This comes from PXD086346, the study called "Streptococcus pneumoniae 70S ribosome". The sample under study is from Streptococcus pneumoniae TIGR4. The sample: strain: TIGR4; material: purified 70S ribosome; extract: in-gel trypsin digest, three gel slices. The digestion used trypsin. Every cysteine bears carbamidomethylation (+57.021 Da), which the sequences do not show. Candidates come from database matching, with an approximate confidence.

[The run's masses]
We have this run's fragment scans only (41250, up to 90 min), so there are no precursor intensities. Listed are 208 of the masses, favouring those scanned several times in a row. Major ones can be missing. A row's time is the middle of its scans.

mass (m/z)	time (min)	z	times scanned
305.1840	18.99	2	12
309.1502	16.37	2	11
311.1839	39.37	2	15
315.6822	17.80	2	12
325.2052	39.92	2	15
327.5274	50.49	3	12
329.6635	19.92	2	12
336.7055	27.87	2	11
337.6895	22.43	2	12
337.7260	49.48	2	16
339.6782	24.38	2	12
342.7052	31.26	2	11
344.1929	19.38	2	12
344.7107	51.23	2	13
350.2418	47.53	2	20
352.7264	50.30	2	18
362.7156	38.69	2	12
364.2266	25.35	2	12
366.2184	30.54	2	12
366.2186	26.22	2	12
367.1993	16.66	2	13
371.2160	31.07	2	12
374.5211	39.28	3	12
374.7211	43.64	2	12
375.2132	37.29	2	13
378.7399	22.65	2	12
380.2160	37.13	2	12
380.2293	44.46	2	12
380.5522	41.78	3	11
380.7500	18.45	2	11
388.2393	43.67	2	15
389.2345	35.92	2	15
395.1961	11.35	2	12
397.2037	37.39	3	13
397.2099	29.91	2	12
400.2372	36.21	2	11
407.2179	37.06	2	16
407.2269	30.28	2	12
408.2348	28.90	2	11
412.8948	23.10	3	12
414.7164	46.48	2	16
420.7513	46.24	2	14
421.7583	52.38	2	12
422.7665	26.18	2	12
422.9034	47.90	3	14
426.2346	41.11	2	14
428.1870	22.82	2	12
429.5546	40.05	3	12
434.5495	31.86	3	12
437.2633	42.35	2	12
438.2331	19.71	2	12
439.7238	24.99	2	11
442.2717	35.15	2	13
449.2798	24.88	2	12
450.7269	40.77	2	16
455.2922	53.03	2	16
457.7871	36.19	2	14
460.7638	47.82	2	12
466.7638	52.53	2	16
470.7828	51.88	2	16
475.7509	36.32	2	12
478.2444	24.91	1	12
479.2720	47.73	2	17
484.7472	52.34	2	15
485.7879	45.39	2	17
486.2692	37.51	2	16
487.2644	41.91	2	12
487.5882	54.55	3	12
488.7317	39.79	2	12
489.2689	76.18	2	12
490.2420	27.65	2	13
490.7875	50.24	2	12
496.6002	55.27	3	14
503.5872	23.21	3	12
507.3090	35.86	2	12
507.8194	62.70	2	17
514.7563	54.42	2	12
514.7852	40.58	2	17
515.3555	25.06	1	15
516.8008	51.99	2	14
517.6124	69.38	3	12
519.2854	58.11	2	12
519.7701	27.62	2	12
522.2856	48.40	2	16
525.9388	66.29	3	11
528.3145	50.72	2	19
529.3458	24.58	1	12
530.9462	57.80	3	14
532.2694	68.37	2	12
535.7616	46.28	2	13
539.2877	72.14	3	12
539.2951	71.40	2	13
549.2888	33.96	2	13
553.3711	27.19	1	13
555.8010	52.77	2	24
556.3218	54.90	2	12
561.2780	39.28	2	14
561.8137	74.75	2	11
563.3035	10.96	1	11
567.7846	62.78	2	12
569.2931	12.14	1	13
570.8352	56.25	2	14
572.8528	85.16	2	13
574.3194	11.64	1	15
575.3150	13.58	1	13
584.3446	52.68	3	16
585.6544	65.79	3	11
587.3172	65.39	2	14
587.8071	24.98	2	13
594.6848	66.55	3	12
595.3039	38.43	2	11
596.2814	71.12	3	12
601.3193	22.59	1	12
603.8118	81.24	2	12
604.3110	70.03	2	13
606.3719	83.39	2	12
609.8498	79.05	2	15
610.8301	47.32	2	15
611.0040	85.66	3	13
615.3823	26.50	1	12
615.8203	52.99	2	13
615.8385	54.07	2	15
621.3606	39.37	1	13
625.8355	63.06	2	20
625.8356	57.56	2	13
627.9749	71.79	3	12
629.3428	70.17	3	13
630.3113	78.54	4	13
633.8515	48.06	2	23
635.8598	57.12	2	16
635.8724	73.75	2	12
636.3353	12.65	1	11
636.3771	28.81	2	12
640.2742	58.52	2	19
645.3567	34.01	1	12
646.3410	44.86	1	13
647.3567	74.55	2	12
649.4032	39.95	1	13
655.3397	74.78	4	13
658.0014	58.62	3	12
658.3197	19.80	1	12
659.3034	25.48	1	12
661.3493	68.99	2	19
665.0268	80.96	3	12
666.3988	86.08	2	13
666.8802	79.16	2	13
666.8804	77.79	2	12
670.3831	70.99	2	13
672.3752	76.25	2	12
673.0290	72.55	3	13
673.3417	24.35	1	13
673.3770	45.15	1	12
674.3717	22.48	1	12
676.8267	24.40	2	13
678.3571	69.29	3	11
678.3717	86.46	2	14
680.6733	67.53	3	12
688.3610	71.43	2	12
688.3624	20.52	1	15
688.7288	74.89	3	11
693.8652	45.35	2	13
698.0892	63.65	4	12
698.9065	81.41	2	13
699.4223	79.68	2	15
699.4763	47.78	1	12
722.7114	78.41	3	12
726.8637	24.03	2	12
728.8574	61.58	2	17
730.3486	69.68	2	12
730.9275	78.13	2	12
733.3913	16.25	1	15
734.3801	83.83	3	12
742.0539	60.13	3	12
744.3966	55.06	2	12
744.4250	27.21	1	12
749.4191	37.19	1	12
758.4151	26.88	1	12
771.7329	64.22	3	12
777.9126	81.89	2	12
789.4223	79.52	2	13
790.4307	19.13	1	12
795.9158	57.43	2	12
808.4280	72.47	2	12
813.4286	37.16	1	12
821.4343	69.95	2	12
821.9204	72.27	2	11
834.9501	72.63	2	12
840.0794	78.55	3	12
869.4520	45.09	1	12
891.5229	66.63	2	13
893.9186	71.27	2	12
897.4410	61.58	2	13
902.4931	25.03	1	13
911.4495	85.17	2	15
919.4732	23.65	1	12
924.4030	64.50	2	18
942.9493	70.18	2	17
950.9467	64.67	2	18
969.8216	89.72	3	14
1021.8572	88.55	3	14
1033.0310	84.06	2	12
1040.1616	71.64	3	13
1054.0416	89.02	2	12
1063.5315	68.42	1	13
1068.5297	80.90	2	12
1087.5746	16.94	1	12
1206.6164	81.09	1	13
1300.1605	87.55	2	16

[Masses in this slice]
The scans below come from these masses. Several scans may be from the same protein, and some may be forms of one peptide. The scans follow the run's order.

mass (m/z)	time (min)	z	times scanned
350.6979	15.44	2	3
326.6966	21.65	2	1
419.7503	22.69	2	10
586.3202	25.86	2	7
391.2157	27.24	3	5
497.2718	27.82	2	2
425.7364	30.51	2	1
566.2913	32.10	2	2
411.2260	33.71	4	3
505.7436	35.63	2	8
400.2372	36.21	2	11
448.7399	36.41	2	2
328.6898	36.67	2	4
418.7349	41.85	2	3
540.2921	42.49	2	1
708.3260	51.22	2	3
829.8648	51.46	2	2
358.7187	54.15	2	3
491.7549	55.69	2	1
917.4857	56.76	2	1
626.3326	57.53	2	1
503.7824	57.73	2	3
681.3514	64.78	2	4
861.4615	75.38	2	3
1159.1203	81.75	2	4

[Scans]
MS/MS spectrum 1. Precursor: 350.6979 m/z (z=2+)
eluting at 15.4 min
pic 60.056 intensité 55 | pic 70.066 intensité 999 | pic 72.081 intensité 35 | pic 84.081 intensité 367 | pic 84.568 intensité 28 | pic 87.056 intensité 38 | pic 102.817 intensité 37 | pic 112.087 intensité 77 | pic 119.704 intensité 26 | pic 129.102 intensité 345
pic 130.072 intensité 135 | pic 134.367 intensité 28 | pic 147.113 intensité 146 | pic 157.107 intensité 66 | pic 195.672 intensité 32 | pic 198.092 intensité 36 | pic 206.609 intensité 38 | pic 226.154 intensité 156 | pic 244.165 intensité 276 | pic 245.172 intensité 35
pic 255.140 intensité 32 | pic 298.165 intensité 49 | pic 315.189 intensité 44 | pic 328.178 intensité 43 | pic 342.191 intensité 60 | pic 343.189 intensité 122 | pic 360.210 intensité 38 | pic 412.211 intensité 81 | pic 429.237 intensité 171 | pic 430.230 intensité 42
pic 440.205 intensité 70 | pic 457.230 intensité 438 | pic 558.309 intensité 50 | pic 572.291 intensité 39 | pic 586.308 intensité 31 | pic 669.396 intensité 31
What it could be: unidentified

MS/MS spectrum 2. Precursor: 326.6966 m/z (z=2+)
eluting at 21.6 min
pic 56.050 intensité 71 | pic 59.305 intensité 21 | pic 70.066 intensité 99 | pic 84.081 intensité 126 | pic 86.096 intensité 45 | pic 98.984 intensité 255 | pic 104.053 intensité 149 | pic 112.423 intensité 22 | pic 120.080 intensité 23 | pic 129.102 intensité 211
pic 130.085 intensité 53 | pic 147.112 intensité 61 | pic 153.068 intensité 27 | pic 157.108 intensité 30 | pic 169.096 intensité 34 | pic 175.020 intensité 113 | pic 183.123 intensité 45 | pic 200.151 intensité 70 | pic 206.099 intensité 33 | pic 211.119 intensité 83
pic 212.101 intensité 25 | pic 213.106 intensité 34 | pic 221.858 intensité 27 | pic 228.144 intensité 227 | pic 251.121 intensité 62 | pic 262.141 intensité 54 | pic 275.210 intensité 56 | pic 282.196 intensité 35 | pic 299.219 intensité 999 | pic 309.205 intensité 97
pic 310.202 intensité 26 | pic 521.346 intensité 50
What it could be: unknown

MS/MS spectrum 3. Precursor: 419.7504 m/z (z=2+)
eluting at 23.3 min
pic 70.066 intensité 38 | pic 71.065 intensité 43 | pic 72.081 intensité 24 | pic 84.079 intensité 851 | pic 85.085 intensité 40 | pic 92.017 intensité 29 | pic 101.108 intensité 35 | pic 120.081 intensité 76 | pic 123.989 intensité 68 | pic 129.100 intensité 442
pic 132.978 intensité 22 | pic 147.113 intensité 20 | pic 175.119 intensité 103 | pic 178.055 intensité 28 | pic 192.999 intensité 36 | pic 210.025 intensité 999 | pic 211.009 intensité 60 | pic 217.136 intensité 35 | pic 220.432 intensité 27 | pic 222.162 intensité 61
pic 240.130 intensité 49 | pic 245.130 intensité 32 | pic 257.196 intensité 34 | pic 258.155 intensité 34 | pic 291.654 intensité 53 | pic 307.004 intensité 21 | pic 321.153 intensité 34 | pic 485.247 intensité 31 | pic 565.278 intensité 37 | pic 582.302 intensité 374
What it could be: none found

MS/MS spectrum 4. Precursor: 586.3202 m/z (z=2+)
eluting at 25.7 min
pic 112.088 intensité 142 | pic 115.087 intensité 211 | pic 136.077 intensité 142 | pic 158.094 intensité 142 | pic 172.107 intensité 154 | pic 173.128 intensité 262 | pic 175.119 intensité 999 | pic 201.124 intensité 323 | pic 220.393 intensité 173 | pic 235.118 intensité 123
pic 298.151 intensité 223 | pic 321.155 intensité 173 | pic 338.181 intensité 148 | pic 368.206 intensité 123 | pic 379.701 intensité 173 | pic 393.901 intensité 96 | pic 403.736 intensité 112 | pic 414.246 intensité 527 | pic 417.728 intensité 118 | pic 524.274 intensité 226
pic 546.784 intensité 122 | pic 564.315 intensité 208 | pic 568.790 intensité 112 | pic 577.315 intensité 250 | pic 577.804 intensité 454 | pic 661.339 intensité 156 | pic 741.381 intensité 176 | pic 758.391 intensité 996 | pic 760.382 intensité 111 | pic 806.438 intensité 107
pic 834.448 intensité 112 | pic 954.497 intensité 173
What it could be:
* VTGRPHSVYR: 99%
Source protein: Small ribosomal subunit protein uS14 (rpsN, P66419)
Peak labels: immonium R-NH3 112.09, immonium Y 136.08, y1-NH3 158.09, a2 173.13, y1 175.12, b2 201.12, internal PH 235.12, y2-NH3 321.16, y2 338.18, y6^2+ 379.70, b4 414.25, b8^2+ 417.73, y4 524.27, parent-H2O^2+ 577.32, parent-NH3^2+ 577.80, y5 661.34, y6-NH3 741.38, y6 758.39, b8 834.45, y8-NH3 954.50

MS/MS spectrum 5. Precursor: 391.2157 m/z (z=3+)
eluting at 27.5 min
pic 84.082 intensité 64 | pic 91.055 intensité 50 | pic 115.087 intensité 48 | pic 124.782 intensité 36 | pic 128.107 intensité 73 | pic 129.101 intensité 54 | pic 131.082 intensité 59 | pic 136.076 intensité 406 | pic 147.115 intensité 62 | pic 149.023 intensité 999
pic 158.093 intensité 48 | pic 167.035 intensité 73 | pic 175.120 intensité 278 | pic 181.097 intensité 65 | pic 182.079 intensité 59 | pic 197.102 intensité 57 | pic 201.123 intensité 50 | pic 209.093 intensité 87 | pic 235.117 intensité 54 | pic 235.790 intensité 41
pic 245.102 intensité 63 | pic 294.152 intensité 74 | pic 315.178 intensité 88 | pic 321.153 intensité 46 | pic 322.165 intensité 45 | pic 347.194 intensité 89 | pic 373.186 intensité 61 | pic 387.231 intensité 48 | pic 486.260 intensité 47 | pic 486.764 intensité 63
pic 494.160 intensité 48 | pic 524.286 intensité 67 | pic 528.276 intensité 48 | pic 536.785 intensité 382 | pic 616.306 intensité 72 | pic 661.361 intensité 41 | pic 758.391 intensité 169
Same neutral mass as scan 4, at another charge, but 2 min later. The peaks in common include scan 4's b2, y1, y4 and y6.
What it could be:
* VTGRPHSVYR: 99%
Source protein: Small ribosomal subunit protein uS14 (rpsN, P66419)
Peak labels: immonium Y 136.08, y1-NH3 158.09, y1 175.12, b2 201.12, internal TGR 315.18, y2-NH3 321.15, y5-H2O^2+ 322.17, y8^2+ 486.26, y4 524.29, y9-NH3^2+ 528.28, y9^2+ 536.79, y6 758.39

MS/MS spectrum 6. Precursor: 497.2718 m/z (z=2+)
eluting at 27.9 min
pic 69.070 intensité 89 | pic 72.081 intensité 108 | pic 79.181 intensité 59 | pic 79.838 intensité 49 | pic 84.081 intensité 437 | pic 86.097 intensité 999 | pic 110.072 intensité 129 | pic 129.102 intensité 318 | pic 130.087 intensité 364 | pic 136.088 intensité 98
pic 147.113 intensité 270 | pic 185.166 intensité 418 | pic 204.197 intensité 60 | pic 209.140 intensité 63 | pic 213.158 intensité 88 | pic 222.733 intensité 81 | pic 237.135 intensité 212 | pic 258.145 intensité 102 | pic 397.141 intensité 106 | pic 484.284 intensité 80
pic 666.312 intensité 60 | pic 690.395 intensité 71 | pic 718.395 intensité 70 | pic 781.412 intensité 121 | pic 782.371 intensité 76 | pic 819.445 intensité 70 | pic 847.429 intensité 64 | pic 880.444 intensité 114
What it could be:
* IVDRYAEK: 80%
* something unlisted: 20%
Source protein: Small ribosomal subunit protein uS14 (rpsN, P66419), if the peptide is right
Peak labels: immonium V 72.08, immonium K-NH3 84.08, immonium L/I 86.10, y1-H2O 129.10, y1-NH3 130.09, y1 147.11, a2 185.17, b2 213.16, y2-H2O 258.15, b4 484.28, a6 690.40, b6 718.40, b7 847.43, y7 880.44

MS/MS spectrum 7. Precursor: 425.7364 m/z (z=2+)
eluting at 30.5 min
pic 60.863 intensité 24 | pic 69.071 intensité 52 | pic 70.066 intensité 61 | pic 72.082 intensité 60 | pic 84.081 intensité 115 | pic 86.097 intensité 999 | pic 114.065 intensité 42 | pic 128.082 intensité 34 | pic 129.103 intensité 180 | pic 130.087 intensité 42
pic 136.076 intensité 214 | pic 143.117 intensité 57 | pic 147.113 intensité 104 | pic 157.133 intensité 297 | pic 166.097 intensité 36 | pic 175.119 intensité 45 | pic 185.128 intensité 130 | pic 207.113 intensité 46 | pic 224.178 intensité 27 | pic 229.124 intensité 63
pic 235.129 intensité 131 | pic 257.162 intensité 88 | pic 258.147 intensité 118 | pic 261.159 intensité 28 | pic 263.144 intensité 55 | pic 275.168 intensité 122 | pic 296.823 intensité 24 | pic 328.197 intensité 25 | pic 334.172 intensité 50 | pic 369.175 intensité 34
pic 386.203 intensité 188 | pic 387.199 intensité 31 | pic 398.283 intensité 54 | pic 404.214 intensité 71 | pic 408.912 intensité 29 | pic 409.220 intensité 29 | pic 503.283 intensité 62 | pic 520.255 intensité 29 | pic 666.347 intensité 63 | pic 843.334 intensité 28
What it could be:
* IAYVEQK: 99%
Source protein: Manganese ABC transporter, ATP-binding protein (psaB, A0A0H2UR84)
Peak labels: immonium V 72.08, immonium K-NH3 84.08, immonium L/I 86.10, y1-H2O 129.10, y1-NH3 130.09, immonium Y 136.08, y1 147.11, a2 157.13, b2 185.13, y2-H2O 257.16, y2-NH3 258.15, y2 275.17, y3-H2O 386.20, y3 404.21, y4 503.28, y5 666.35

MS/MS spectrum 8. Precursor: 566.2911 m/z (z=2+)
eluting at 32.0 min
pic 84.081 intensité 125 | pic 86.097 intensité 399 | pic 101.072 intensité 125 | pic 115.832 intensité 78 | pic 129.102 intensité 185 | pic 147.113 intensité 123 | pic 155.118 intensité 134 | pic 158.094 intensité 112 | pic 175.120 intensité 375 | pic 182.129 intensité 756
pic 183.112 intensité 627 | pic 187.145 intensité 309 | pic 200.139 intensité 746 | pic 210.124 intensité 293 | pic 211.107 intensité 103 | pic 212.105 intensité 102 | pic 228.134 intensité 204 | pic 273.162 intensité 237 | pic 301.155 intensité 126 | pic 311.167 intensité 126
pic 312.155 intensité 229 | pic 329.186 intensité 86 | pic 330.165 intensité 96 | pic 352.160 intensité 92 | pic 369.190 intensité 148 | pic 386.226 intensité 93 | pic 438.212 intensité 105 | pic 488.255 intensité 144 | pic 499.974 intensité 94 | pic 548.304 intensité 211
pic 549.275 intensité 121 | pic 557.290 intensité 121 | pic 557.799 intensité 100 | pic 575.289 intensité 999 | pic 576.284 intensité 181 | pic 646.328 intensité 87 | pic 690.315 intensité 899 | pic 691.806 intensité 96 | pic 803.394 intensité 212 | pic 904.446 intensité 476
What it could be:
* QVTLDSANQR: 99%
Source protein: DUF3642 domain-containing protein (SP_0198, A0A0H2UNA1)
Peak labels: immonium L/I 86.10, a1 101.07, y1-NH3 158.09, y1 175.12, a2 200.14, b2-H2O 210.12, b2-NH3 211.11, b2 228.13, b3-H2O 311.17, b3-NH3 312.16, b3 329.19, internal TLD 330.17, y4 488.26, b5 557.29, y5 575.29, y6 690.32, y7 803.39, y8 904.45

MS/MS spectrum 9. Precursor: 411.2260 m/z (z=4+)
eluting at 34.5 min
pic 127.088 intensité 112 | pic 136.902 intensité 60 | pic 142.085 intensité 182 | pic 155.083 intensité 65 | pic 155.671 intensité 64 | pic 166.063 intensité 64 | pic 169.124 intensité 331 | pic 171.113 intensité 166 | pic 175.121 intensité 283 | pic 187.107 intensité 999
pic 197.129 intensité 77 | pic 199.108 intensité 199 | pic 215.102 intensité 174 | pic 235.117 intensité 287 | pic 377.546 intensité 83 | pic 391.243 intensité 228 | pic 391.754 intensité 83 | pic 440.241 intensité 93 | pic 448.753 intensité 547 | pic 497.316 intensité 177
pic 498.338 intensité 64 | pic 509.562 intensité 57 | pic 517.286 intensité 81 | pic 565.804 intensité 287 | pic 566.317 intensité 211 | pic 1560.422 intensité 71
What it could be: no confident match

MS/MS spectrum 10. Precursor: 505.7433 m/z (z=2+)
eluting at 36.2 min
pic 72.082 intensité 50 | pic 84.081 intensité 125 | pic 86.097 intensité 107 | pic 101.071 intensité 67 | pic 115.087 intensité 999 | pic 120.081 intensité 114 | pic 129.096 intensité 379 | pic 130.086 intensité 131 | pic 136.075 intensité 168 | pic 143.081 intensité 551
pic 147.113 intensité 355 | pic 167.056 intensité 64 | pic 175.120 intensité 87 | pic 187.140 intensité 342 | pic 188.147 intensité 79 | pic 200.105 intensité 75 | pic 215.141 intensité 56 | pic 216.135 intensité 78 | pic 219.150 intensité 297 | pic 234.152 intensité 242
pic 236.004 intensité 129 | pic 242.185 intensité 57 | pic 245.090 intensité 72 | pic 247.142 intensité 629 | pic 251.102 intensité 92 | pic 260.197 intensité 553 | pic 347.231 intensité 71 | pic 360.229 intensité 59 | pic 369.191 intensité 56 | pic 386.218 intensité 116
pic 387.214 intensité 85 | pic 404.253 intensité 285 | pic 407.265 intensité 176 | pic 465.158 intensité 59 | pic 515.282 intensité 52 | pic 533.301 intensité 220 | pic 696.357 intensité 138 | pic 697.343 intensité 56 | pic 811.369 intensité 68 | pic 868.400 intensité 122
What it could be:
* AAGDYEGLSK: 99%
Source protein: Small ribosomal subunit protein uS14 (rpsN, P66419)
Peak labels: immonium K-NH3 84.08, immonium L/I 86.10, a2 115.09, y1-NH3 130.09, immonium Y 136.08, b2 143.08, y1 147.11, b3 200.11, y2-H2O 216.14, y3 347.23, y4 404.25, y5-H2O 515.28, y5 533.30, y6 696.36, y7 811.37, y8 868.40

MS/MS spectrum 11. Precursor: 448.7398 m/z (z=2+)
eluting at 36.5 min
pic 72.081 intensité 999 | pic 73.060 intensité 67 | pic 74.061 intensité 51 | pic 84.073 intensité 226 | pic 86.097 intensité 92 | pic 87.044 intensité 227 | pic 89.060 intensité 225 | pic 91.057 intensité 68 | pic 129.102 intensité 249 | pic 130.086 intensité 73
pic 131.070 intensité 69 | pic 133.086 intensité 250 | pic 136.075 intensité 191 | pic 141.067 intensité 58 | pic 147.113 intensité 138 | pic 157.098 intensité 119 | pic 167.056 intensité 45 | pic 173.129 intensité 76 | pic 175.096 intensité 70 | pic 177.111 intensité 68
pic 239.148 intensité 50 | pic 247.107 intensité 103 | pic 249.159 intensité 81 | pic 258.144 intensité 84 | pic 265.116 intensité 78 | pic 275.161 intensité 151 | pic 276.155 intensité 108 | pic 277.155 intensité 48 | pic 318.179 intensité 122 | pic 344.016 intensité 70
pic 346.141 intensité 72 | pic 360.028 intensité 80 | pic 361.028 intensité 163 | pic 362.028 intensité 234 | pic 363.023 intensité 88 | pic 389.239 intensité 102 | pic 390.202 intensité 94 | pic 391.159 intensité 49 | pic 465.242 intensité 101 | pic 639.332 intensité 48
What it could be:
* VGTSYLEK: 99%
Source protein: Penicillin-binding protein 2B (penA, P0A3M5)
Peak labels: immonium V 72.08, immonium T 74.06, immonium L/I 86.10, a2 129.10, y1-NH3 130.09, immonium Y 136.08, y1 147.11, b2 157.10, internal YL-CO 249.16, b3 258.14, y2 276.16, internal YL 277.16, y3 389.24, y7-H2O^2+ 390.20, y5 639.33

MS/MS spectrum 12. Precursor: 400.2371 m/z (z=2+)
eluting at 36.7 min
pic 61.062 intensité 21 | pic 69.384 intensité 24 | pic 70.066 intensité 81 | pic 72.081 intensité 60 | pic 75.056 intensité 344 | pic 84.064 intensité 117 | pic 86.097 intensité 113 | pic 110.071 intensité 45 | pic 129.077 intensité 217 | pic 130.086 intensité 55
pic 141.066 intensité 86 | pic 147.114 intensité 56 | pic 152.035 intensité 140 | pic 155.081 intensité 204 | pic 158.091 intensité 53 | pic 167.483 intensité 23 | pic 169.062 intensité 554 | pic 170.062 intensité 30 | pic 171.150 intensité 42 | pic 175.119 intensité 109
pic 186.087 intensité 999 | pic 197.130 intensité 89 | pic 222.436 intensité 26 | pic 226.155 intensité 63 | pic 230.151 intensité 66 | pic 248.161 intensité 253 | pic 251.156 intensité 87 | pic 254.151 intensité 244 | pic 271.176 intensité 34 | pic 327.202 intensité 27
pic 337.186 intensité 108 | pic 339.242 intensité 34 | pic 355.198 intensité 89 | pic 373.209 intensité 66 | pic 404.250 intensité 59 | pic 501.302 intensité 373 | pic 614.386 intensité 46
What it could be:
* GQIPGVTK: 99%
Source protein: Small ribosomal subunit protein uS14 (rpsN, P66419)
Peak labels: immonium P 70.07, immonium V 72.08, immonium L/I 86.10, y1-NH3 130.09, y1 147.11, internal PG 155.08, a2 158.09, b2-NH3 169.06, b2 186.09, y2-H2O 230.15, y2 248.16, y5^2+ 251.16, internal PGV 254.15, a3 271.18, internal PGVT 355.20, y4 404.25, y5 501.30, y6 614.39

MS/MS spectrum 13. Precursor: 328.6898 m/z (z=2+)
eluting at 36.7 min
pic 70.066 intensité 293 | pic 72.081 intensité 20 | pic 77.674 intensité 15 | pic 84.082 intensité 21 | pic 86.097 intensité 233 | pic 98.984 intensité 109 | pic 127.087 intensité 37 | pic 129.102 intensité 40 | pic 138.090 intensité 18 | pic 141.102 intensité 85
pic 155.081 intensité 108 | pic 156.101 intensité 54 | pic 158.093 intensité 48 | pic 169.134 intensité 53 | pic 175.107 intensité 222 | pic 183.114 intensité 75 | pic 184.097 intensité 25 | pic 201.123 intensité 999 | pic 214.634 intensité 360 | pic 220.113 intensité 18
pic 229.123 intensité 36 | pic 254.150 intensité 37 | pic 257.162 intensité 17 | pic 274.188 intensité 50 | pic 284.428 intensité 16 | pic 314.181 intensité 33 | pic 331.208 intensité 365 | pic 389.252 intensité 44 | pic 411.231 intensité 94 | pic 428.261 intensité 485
What it could be: no peptide assigned

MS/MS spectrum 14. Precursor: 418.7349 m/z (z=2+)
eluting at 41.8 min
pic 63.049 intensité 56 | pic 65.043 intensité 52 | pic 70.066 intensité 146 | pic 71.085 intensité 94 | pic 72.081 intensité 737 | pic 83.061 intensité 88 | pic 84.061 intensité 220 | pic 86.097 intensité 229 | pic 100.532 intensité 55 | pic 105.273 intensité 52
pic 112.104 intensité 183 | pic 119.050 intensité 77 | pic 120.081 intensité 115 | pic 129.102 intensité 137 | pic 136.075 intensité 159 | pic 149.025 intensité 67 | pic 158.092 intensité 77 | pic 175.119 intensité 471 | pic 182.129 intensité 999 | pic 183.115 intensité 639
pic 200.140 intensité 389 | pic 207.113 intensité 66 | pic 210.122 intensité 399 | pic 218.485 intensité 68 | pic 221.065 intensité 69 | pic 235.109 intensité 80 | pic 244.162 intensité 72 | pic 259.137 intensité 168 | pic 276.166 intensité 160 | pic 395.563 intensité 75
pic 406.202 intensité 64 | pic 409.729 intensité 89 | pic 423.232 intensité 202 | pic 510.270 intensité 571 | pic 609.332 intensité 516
What it could be:
* QVVSFTR: 99%
Source protein: Penicillin-binding protein 2B (penA, P0A3M5)
Peak labels: immonium V 72.08, immonium F 120.08, y1-NH3 158.09, y1 175.12, a2 200.14, internal SF-CO 207.11, b2-H2O 210.12, internal SF 235.11, y2-NH3 259.14, y2 276.17, y3-NH3 406.20, parent-H2O^2+ 409.73, y3 423.23, y4 510.27, y5 609.33

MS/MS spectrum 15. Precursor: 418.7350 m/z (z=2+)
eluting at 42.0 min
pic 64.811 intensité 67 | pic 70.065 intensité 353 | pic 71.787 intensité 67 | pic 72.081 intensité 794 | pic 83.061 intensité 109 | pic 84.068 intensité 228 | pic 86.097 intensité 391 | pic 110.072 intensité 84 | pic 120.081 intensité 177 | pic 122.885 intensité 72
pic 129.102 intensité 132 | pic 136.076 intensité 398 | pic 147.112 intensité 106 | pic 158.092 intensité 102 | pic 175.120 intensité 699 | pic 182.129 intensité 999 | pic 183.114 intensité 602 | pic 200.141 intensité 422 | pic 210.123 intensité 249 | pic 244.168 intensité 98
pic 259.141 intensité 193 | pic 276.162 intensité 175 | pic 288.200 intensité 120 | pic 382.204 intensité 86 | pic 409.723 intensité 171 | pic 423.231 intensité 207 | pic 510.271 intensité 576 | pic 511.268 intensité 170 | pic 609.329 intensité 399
Same precursor as scan 14 and at about the same time. Shared peaks include scan 14's y1, y2, y3, y4 and y5.
What it could be:
* QVVSFTR: 99%
Source protein: Penicillin-binding protein 2B (penA, P0A3M5)
Peak labels: immonium V 72.08, immonium F 120.08, y1-NH3 158.09, y1 175.12, a2 200.14, b2-H2O 210.12, y2-NH3 259.14, y2 276.16, parent-H2O^2+ 409.72, y3 423.23, y4 510.27, y5 609.33

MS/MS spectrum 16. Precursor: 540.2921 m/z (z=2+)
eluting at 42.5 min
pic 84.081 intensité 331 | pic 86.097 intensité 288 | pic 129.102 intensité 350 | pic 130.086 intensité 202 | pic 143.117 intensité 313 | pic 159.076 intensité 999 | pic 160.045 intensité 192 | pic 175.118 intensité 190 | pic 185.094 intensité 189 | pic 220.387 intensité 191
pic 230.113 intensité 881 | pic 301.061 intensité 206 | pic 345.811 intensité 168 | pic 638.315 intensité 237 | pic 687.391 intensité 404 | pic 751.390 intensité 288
What it could be:
* TGAVLSM[Oxidation]SGIK: 45%
* TGAVLSM[Oxidation]SGLK: 45%
I/L variants: identical fragment masses.
Source protein: Penicillin-binding protein 2B (penA, P0A3M5)
Peak labels for the first candidate: immonium K-NH3 84.08, immonium L/I 86.10, y1-H2O 129.10, y1-NH3 130.09, b2 159.08, b3 230.11, y6 638.32, y7 751.39

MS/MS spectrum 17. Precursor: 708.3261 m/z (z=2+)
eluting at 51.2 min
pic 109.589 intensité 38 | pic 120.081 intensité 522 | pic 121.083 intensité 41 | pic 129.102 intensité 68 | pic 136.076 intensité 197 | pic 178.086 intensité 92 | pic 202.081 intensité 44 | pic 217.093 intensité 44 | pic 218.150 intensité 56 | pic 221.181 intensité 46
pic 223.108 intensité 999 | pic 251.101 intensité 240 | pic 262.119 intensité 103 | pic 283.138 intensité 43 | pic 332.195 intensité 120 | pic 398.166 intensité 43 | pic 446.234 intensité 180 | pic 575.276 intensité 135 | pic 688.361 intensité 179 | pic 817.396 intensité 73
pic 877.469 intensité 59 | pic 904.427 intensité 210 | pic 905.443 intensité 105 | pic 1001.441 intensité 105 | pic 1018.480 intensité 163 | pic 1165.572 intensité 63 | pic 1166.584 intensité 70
What it could be:
* SYFNSELENGGAK: 99%
Source protein: Penicillin-binding protein 2B (penA, P0A3M5)
Peak labels: immonium F 120.08, immonium F isotope 121.08, y1-H2O 129.10, immonium Y 136.08, internal NS 202.08, y2 218.15, a2 223.11, b2 251.10, internal FN 262.12, y4 332.20, b3 398.17, y5 446.23, y6 575.28, y7 688.36, y8 817.40, y9 904.43, y10-NH3 1001.44, y10 1018.48

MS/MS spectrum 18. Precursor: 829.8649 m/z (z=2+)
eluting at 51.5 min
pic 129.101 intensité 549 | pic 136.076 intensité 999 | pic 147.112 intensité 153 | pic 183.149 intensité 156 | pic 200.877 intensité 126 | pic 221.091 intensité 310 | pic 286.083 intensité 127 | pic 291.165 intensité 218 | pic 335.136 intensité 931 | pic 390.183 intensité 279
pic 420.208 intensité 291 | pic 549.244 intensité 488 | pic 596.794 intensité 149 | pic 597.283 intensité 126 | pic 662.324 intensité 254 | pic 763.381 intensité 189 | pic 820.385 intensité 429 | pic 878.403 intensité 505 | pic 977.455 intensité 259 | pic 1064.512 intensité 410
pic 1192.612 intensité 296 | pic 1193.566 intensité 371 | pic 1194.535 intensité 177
What it could be:
* YGNMESVDTIEEGSK: 99%
Source protein: Penicillin-binding protein 2B (penA, P0A3M5)
Peak labels: y1-H2O 129.10, immonium Y 136.08, y1 147.11, b2 221.09, y3 291.17, b3 335.14, y4 420.21, y5 549.24, y11^2+ 597.28, y6 662.32, y7 763.38, y8 878.40, y10 1064.51, y11 1193.57

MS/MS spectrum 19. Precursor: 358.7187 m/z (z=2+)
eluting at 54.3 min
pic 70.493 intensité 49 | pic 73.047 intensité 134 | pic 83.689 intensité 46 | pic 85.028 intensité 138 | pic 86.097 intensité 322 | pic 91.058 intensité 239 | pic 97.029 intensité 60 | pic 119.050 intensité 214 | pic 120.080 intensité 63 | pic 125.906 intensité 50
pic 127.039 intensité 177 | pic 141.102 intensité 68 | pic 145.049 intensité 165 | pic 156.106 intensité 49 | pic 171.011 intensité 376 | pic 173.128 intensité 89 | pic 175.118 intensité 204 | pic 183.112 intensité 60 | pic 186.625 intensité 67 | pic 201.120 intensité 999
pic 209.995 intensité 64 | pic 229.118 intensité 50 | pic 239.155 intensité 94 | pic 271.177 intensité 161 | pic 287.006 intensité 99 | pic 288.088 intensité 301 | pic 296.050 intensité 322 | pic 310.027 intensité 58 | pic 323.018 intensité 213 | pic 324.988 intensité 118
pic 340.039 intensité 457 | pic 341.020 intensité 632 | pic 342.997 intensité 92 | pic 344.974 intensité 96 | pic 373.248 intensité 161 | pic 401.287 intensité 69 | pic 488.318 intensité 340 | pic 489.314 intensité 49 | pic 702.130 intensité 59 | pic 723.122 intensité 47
What it could be: unknown

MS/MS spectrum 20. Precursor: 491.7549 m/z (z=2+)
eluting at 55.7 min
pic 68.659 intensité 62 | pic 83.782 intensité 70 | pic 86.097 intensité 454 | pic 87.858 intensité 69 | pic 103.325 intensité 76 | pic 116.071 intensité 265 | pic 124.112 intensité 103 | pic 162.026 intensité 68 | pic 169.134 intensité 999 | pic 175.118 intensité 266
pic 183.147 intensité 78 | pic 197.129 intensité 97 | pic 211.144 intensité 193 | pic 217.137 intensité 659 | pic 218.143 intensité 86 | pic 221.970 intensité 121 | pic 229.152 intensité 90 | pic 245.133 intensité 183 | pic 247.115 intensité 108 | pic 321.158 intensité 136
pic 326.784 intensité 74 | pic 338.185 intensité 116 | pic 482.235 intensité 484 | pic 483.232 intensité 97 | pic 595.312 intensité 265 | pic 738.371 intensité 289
What it could be:
* MIIGETYR: 45%
* MILGETYR: 45%
I/L variants: identical fragment masses.
Source protein: Putative helix-turn-helix DNA binding protein (E8ZCW9)
Peak labels for the first candidate: immonium L/I 86.10, y1 175.12, a2 217.14, b2 245.13, y2-NH3 321.16, y2 338.19, y6 738.37

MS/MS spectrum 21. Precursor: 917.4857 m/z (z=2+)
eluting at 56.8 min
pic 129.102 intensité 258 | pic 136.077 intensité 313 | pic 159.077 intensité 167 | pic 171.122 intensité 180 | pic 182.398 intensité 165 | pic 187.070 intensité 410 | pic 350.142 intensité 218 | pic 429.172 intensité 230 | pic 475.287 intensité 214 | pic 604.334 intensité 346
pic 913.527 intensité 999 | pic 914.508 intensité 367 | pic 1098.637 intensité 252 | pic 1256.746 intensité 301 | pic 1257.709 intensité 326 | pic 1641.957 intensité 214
What it could be:
* GEIYDASGKPLVENTLK: 45%
* GEIYDASGKPLVENTIK: 45%
I/L variants: identical fragment masses.
Source protein: Penicillin-binding protein 2B (penA, P0A3M5)
Peak labels for the first candidate: y1-H2O 129.10, immonium Y 136.08, a2 159.08, b2 187.07, y4 475.29, y5 604.33, y8 913.53, y10 1098.64, y12 1256.75

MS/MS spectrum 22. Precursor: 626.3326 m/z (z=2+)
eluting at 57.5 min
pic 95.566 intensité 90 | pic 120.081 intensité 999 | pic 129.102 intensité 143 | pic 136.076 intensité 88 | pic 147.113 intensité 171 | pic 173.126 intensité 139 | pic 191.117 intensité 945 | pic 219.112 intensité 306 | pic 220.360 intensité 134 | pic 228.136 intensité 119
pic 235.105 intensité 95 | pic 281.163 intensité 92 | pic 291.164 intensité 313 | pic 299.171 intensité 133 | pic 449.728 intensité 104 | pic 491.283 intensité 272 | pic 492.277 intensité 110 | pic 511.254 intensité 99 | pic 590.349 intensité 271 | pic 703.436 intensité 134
What it could be:
* AFSDGALVSISGK: 99%
Source protein: Penicillin-binding protein 2B (penA, P0A3M5) (or a close relative)
Peak labels: immonium F 120.08, y1-H2O 129.10, y1 147.11, a2 191.12, b2 219.11, y3 291.16, y5 491.28, y6 590.35, y7 703.44

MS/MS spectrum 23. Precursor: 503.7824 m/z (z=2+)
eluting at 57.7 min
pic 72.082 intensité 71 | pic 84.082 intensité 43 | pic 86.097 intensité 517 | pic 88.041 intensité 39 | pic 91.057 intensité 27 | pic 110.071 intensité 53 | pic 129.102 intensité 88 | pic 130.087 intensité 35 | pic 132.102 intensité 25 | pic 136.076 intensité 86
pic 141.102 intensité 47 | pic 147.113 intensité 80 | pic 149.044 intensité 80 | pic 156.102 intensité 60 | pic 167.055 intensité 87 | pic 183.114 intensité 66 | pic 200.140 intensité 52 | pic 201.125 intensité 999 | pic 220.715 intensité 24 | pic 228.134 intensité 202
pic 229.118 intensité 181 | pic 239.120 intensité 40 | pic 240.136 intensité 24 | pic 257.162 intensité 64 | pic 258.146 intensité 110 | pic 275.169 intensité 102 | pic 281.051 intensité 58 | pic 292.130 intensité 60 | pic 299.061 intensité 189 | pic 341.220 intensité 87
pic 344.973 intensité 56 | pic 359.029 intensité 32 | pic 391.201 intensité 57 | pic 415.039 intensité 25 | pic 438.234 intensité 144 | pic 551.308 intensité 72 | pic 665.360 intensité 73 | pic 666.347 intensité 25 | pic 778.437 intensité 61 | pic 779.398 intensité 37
What it could be:
* DIINLYQK: 99%
Source protein: Penicillin-binding protein 2B (penA, P0A3M5)
Peak labels: immonium K-NH3 84.08, immonium L/I 86.10, a1 88.04, y1-H2O 129.10, y1-NH3 130.09, immonium Y 136.08, y1 147.11, internal IN-CO 200.14, a2 201.13, internal IN 228.13, b2 229.12, y2-H2O 257.16, y2-NH3 258.15, y2 275.17, internal YQ 292.13, internal IIN 341.22, y3 438.23, y5 665.36, y6 778.44

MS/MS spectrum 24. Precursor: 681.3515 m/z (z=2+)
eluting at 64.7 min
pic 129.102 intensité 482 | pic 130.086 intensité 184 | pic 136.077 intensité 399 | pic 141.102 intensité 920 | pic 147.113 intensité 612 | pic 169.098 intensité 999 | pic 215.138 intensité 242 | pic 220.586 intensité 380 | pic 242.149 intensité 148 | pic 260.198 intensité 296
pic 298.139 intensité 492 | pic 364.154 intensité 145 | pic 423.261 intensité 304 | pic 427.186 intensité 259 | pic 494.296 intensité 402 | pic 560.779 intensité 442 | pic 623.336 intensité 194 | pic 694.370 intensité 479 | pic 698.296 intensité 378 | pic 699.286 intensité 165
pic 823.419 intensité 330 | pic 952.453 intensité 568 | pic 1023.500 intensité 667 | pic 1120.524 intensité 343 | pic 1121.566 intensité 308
What it could be:
* AGLPAEEAEAYLK: 99%
Source protein: Penicillin-binding protein 2B (penA, P0A3M5)
Peak labels: y1-H2O 129.10, y1-NH3 130.09, immonium Y 136.08, internal PA-CO 141.10, y1 147.11, internal PA 169.10, b3 242.15, y2 260.20, internal PAE 298.14, y3 423.26, y4 494.30, y10^2+ 560.78, y5 623.34, y6 694.37, y7 823.42, y8 952.45, y9 1023.50

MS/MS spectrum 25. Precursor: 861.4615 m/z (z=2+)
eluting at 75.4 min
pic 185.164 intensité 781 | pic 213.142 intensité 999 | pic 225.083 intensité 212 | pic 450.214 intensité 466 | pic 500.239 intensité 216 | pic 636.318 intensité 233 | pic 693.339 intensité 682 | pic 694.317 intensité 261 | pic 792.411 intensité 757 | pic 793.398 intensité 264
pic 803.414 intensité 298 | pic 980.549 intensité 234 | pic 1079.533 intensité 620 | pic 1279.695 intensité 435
What it could be:
* VLETSLSSIVGSVSSEK: 90%
Source protein: Penicillin-binding protein 2B (penA, P0A3M5)
Peak labels: a2 185.16, y4 450.21, y6 636.32, y7 693.34, y8 792.41, y16-NH3^2+ 803.41, y13 1279.70

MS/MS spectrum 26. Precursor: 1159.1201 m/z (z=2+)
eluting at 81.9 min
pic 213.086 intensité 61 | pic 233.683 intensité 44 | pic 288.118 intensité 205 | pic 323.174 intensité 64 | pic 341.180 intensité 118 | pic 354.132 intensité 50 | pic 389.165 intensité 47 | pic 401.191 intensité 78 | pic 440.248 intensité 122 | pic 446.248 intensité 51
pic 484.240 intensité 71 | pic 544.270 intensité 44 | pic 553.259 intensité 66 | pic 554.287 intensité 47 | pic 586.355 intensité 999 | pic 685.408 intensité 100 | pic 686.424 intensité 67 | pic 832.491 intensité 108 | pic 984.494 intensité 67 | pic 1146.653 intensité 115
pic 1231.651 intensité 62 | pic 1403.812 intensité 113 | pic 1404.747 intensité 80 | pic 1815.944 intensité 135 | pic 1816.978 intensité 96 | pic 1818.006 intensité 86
What it could be:
* TGELTPDSLGTVTNVFVPGSVVK: 60%
* something unlisted: 40%
Source protein: Penicillin-binding protein 2B (penA, P0A3M5), if the peptide is right
Peak labels: internal PD 213.09, b3 288.12, internal VPGS 341.18, internal PGSVV 440.25, b5-H2O 484.24, y6 586.36, y8 832.49, y11 1146.65

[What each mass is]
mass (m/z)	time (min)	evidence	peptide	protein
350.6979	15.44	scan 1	unlabelled	-
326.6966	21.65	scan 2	unlabelled	-
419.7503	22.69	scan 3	unlabelled	-
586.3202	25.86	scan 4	VTGRPHSVYR	rpsN
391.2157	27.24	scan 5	VTGRPHSVYR	rpsN
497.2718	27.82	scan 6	IVDRYAEK (uncertain)	rpsN, if the peptide is right
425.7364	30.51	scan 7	IAYVEQK	psaB
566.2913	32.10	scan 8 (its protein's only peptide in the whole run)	QVTLDSANQR	DUF3642 domain-containing protein (A0A0H2UNA1) (rests on one peptide)
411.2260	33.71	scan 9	unlabelled	-
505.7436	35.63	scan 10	AAGDYEGLSK	rpsN
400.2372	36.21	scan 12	GQIPGVTK	rpsN
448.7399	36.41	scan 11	VGTSYLEK	penA
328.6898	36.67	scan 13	unlabelled	-
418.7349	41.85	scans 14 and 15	QVVSFTR	penA
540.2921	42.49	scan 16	TGAVLSM[Oxidation]SGIK (I or L uncertain)	penA
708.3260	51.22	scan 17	SYFNSELENGGAK	penA
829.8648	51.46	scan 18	YGNMESVDTIEEGSK	penA
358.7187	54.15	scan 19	unlabelled	-
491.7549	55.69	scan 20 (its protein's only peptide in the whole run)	MIIGETYR (I or L uncertain)	Putative helix-turn-helix DNA binding protein (E8ZCW9) (rests on one peptide)
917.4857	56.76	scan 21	GEIYDASGKPLVENTLK (I or L uncertain)	penA
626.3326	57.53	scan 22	AFSDGALVSISGK	penA (or a close relative)
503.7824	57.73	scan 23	DIINLYQK	penA
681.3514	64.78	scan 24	AGLPAEEAEAYLK	penA
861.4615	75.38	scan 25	VLETSLSSIVGSVSSEK	penA
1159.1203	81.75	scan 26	TGELTPDSLGTVTNVFVPGSVVK (uncertain)	penA, if the peptide is right

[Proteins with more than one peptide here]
- Scans 4, 5, 10 and 12: 3 peptides of Small ribosomal subunit protein uS14 (rpsN, P66419). These scans cover residues 29-38, 54-63 and 79-86 of its 89 residues. Scan 6 may belong here too.
- Scans 11, 14, 15, 16, 17, 18, 21, 22, 23, 24 and 25: 10 peptides of Penicillin-binding protein 2B (penA, P0A3M5). These scans cover residues 61-84, 225-254, 263-270, 290-304, 326-338, 352-362, 603-615 and 668-675 of its 680 residues. 1 of the peptides could also come from a close relative. Scan 26 may belong here too.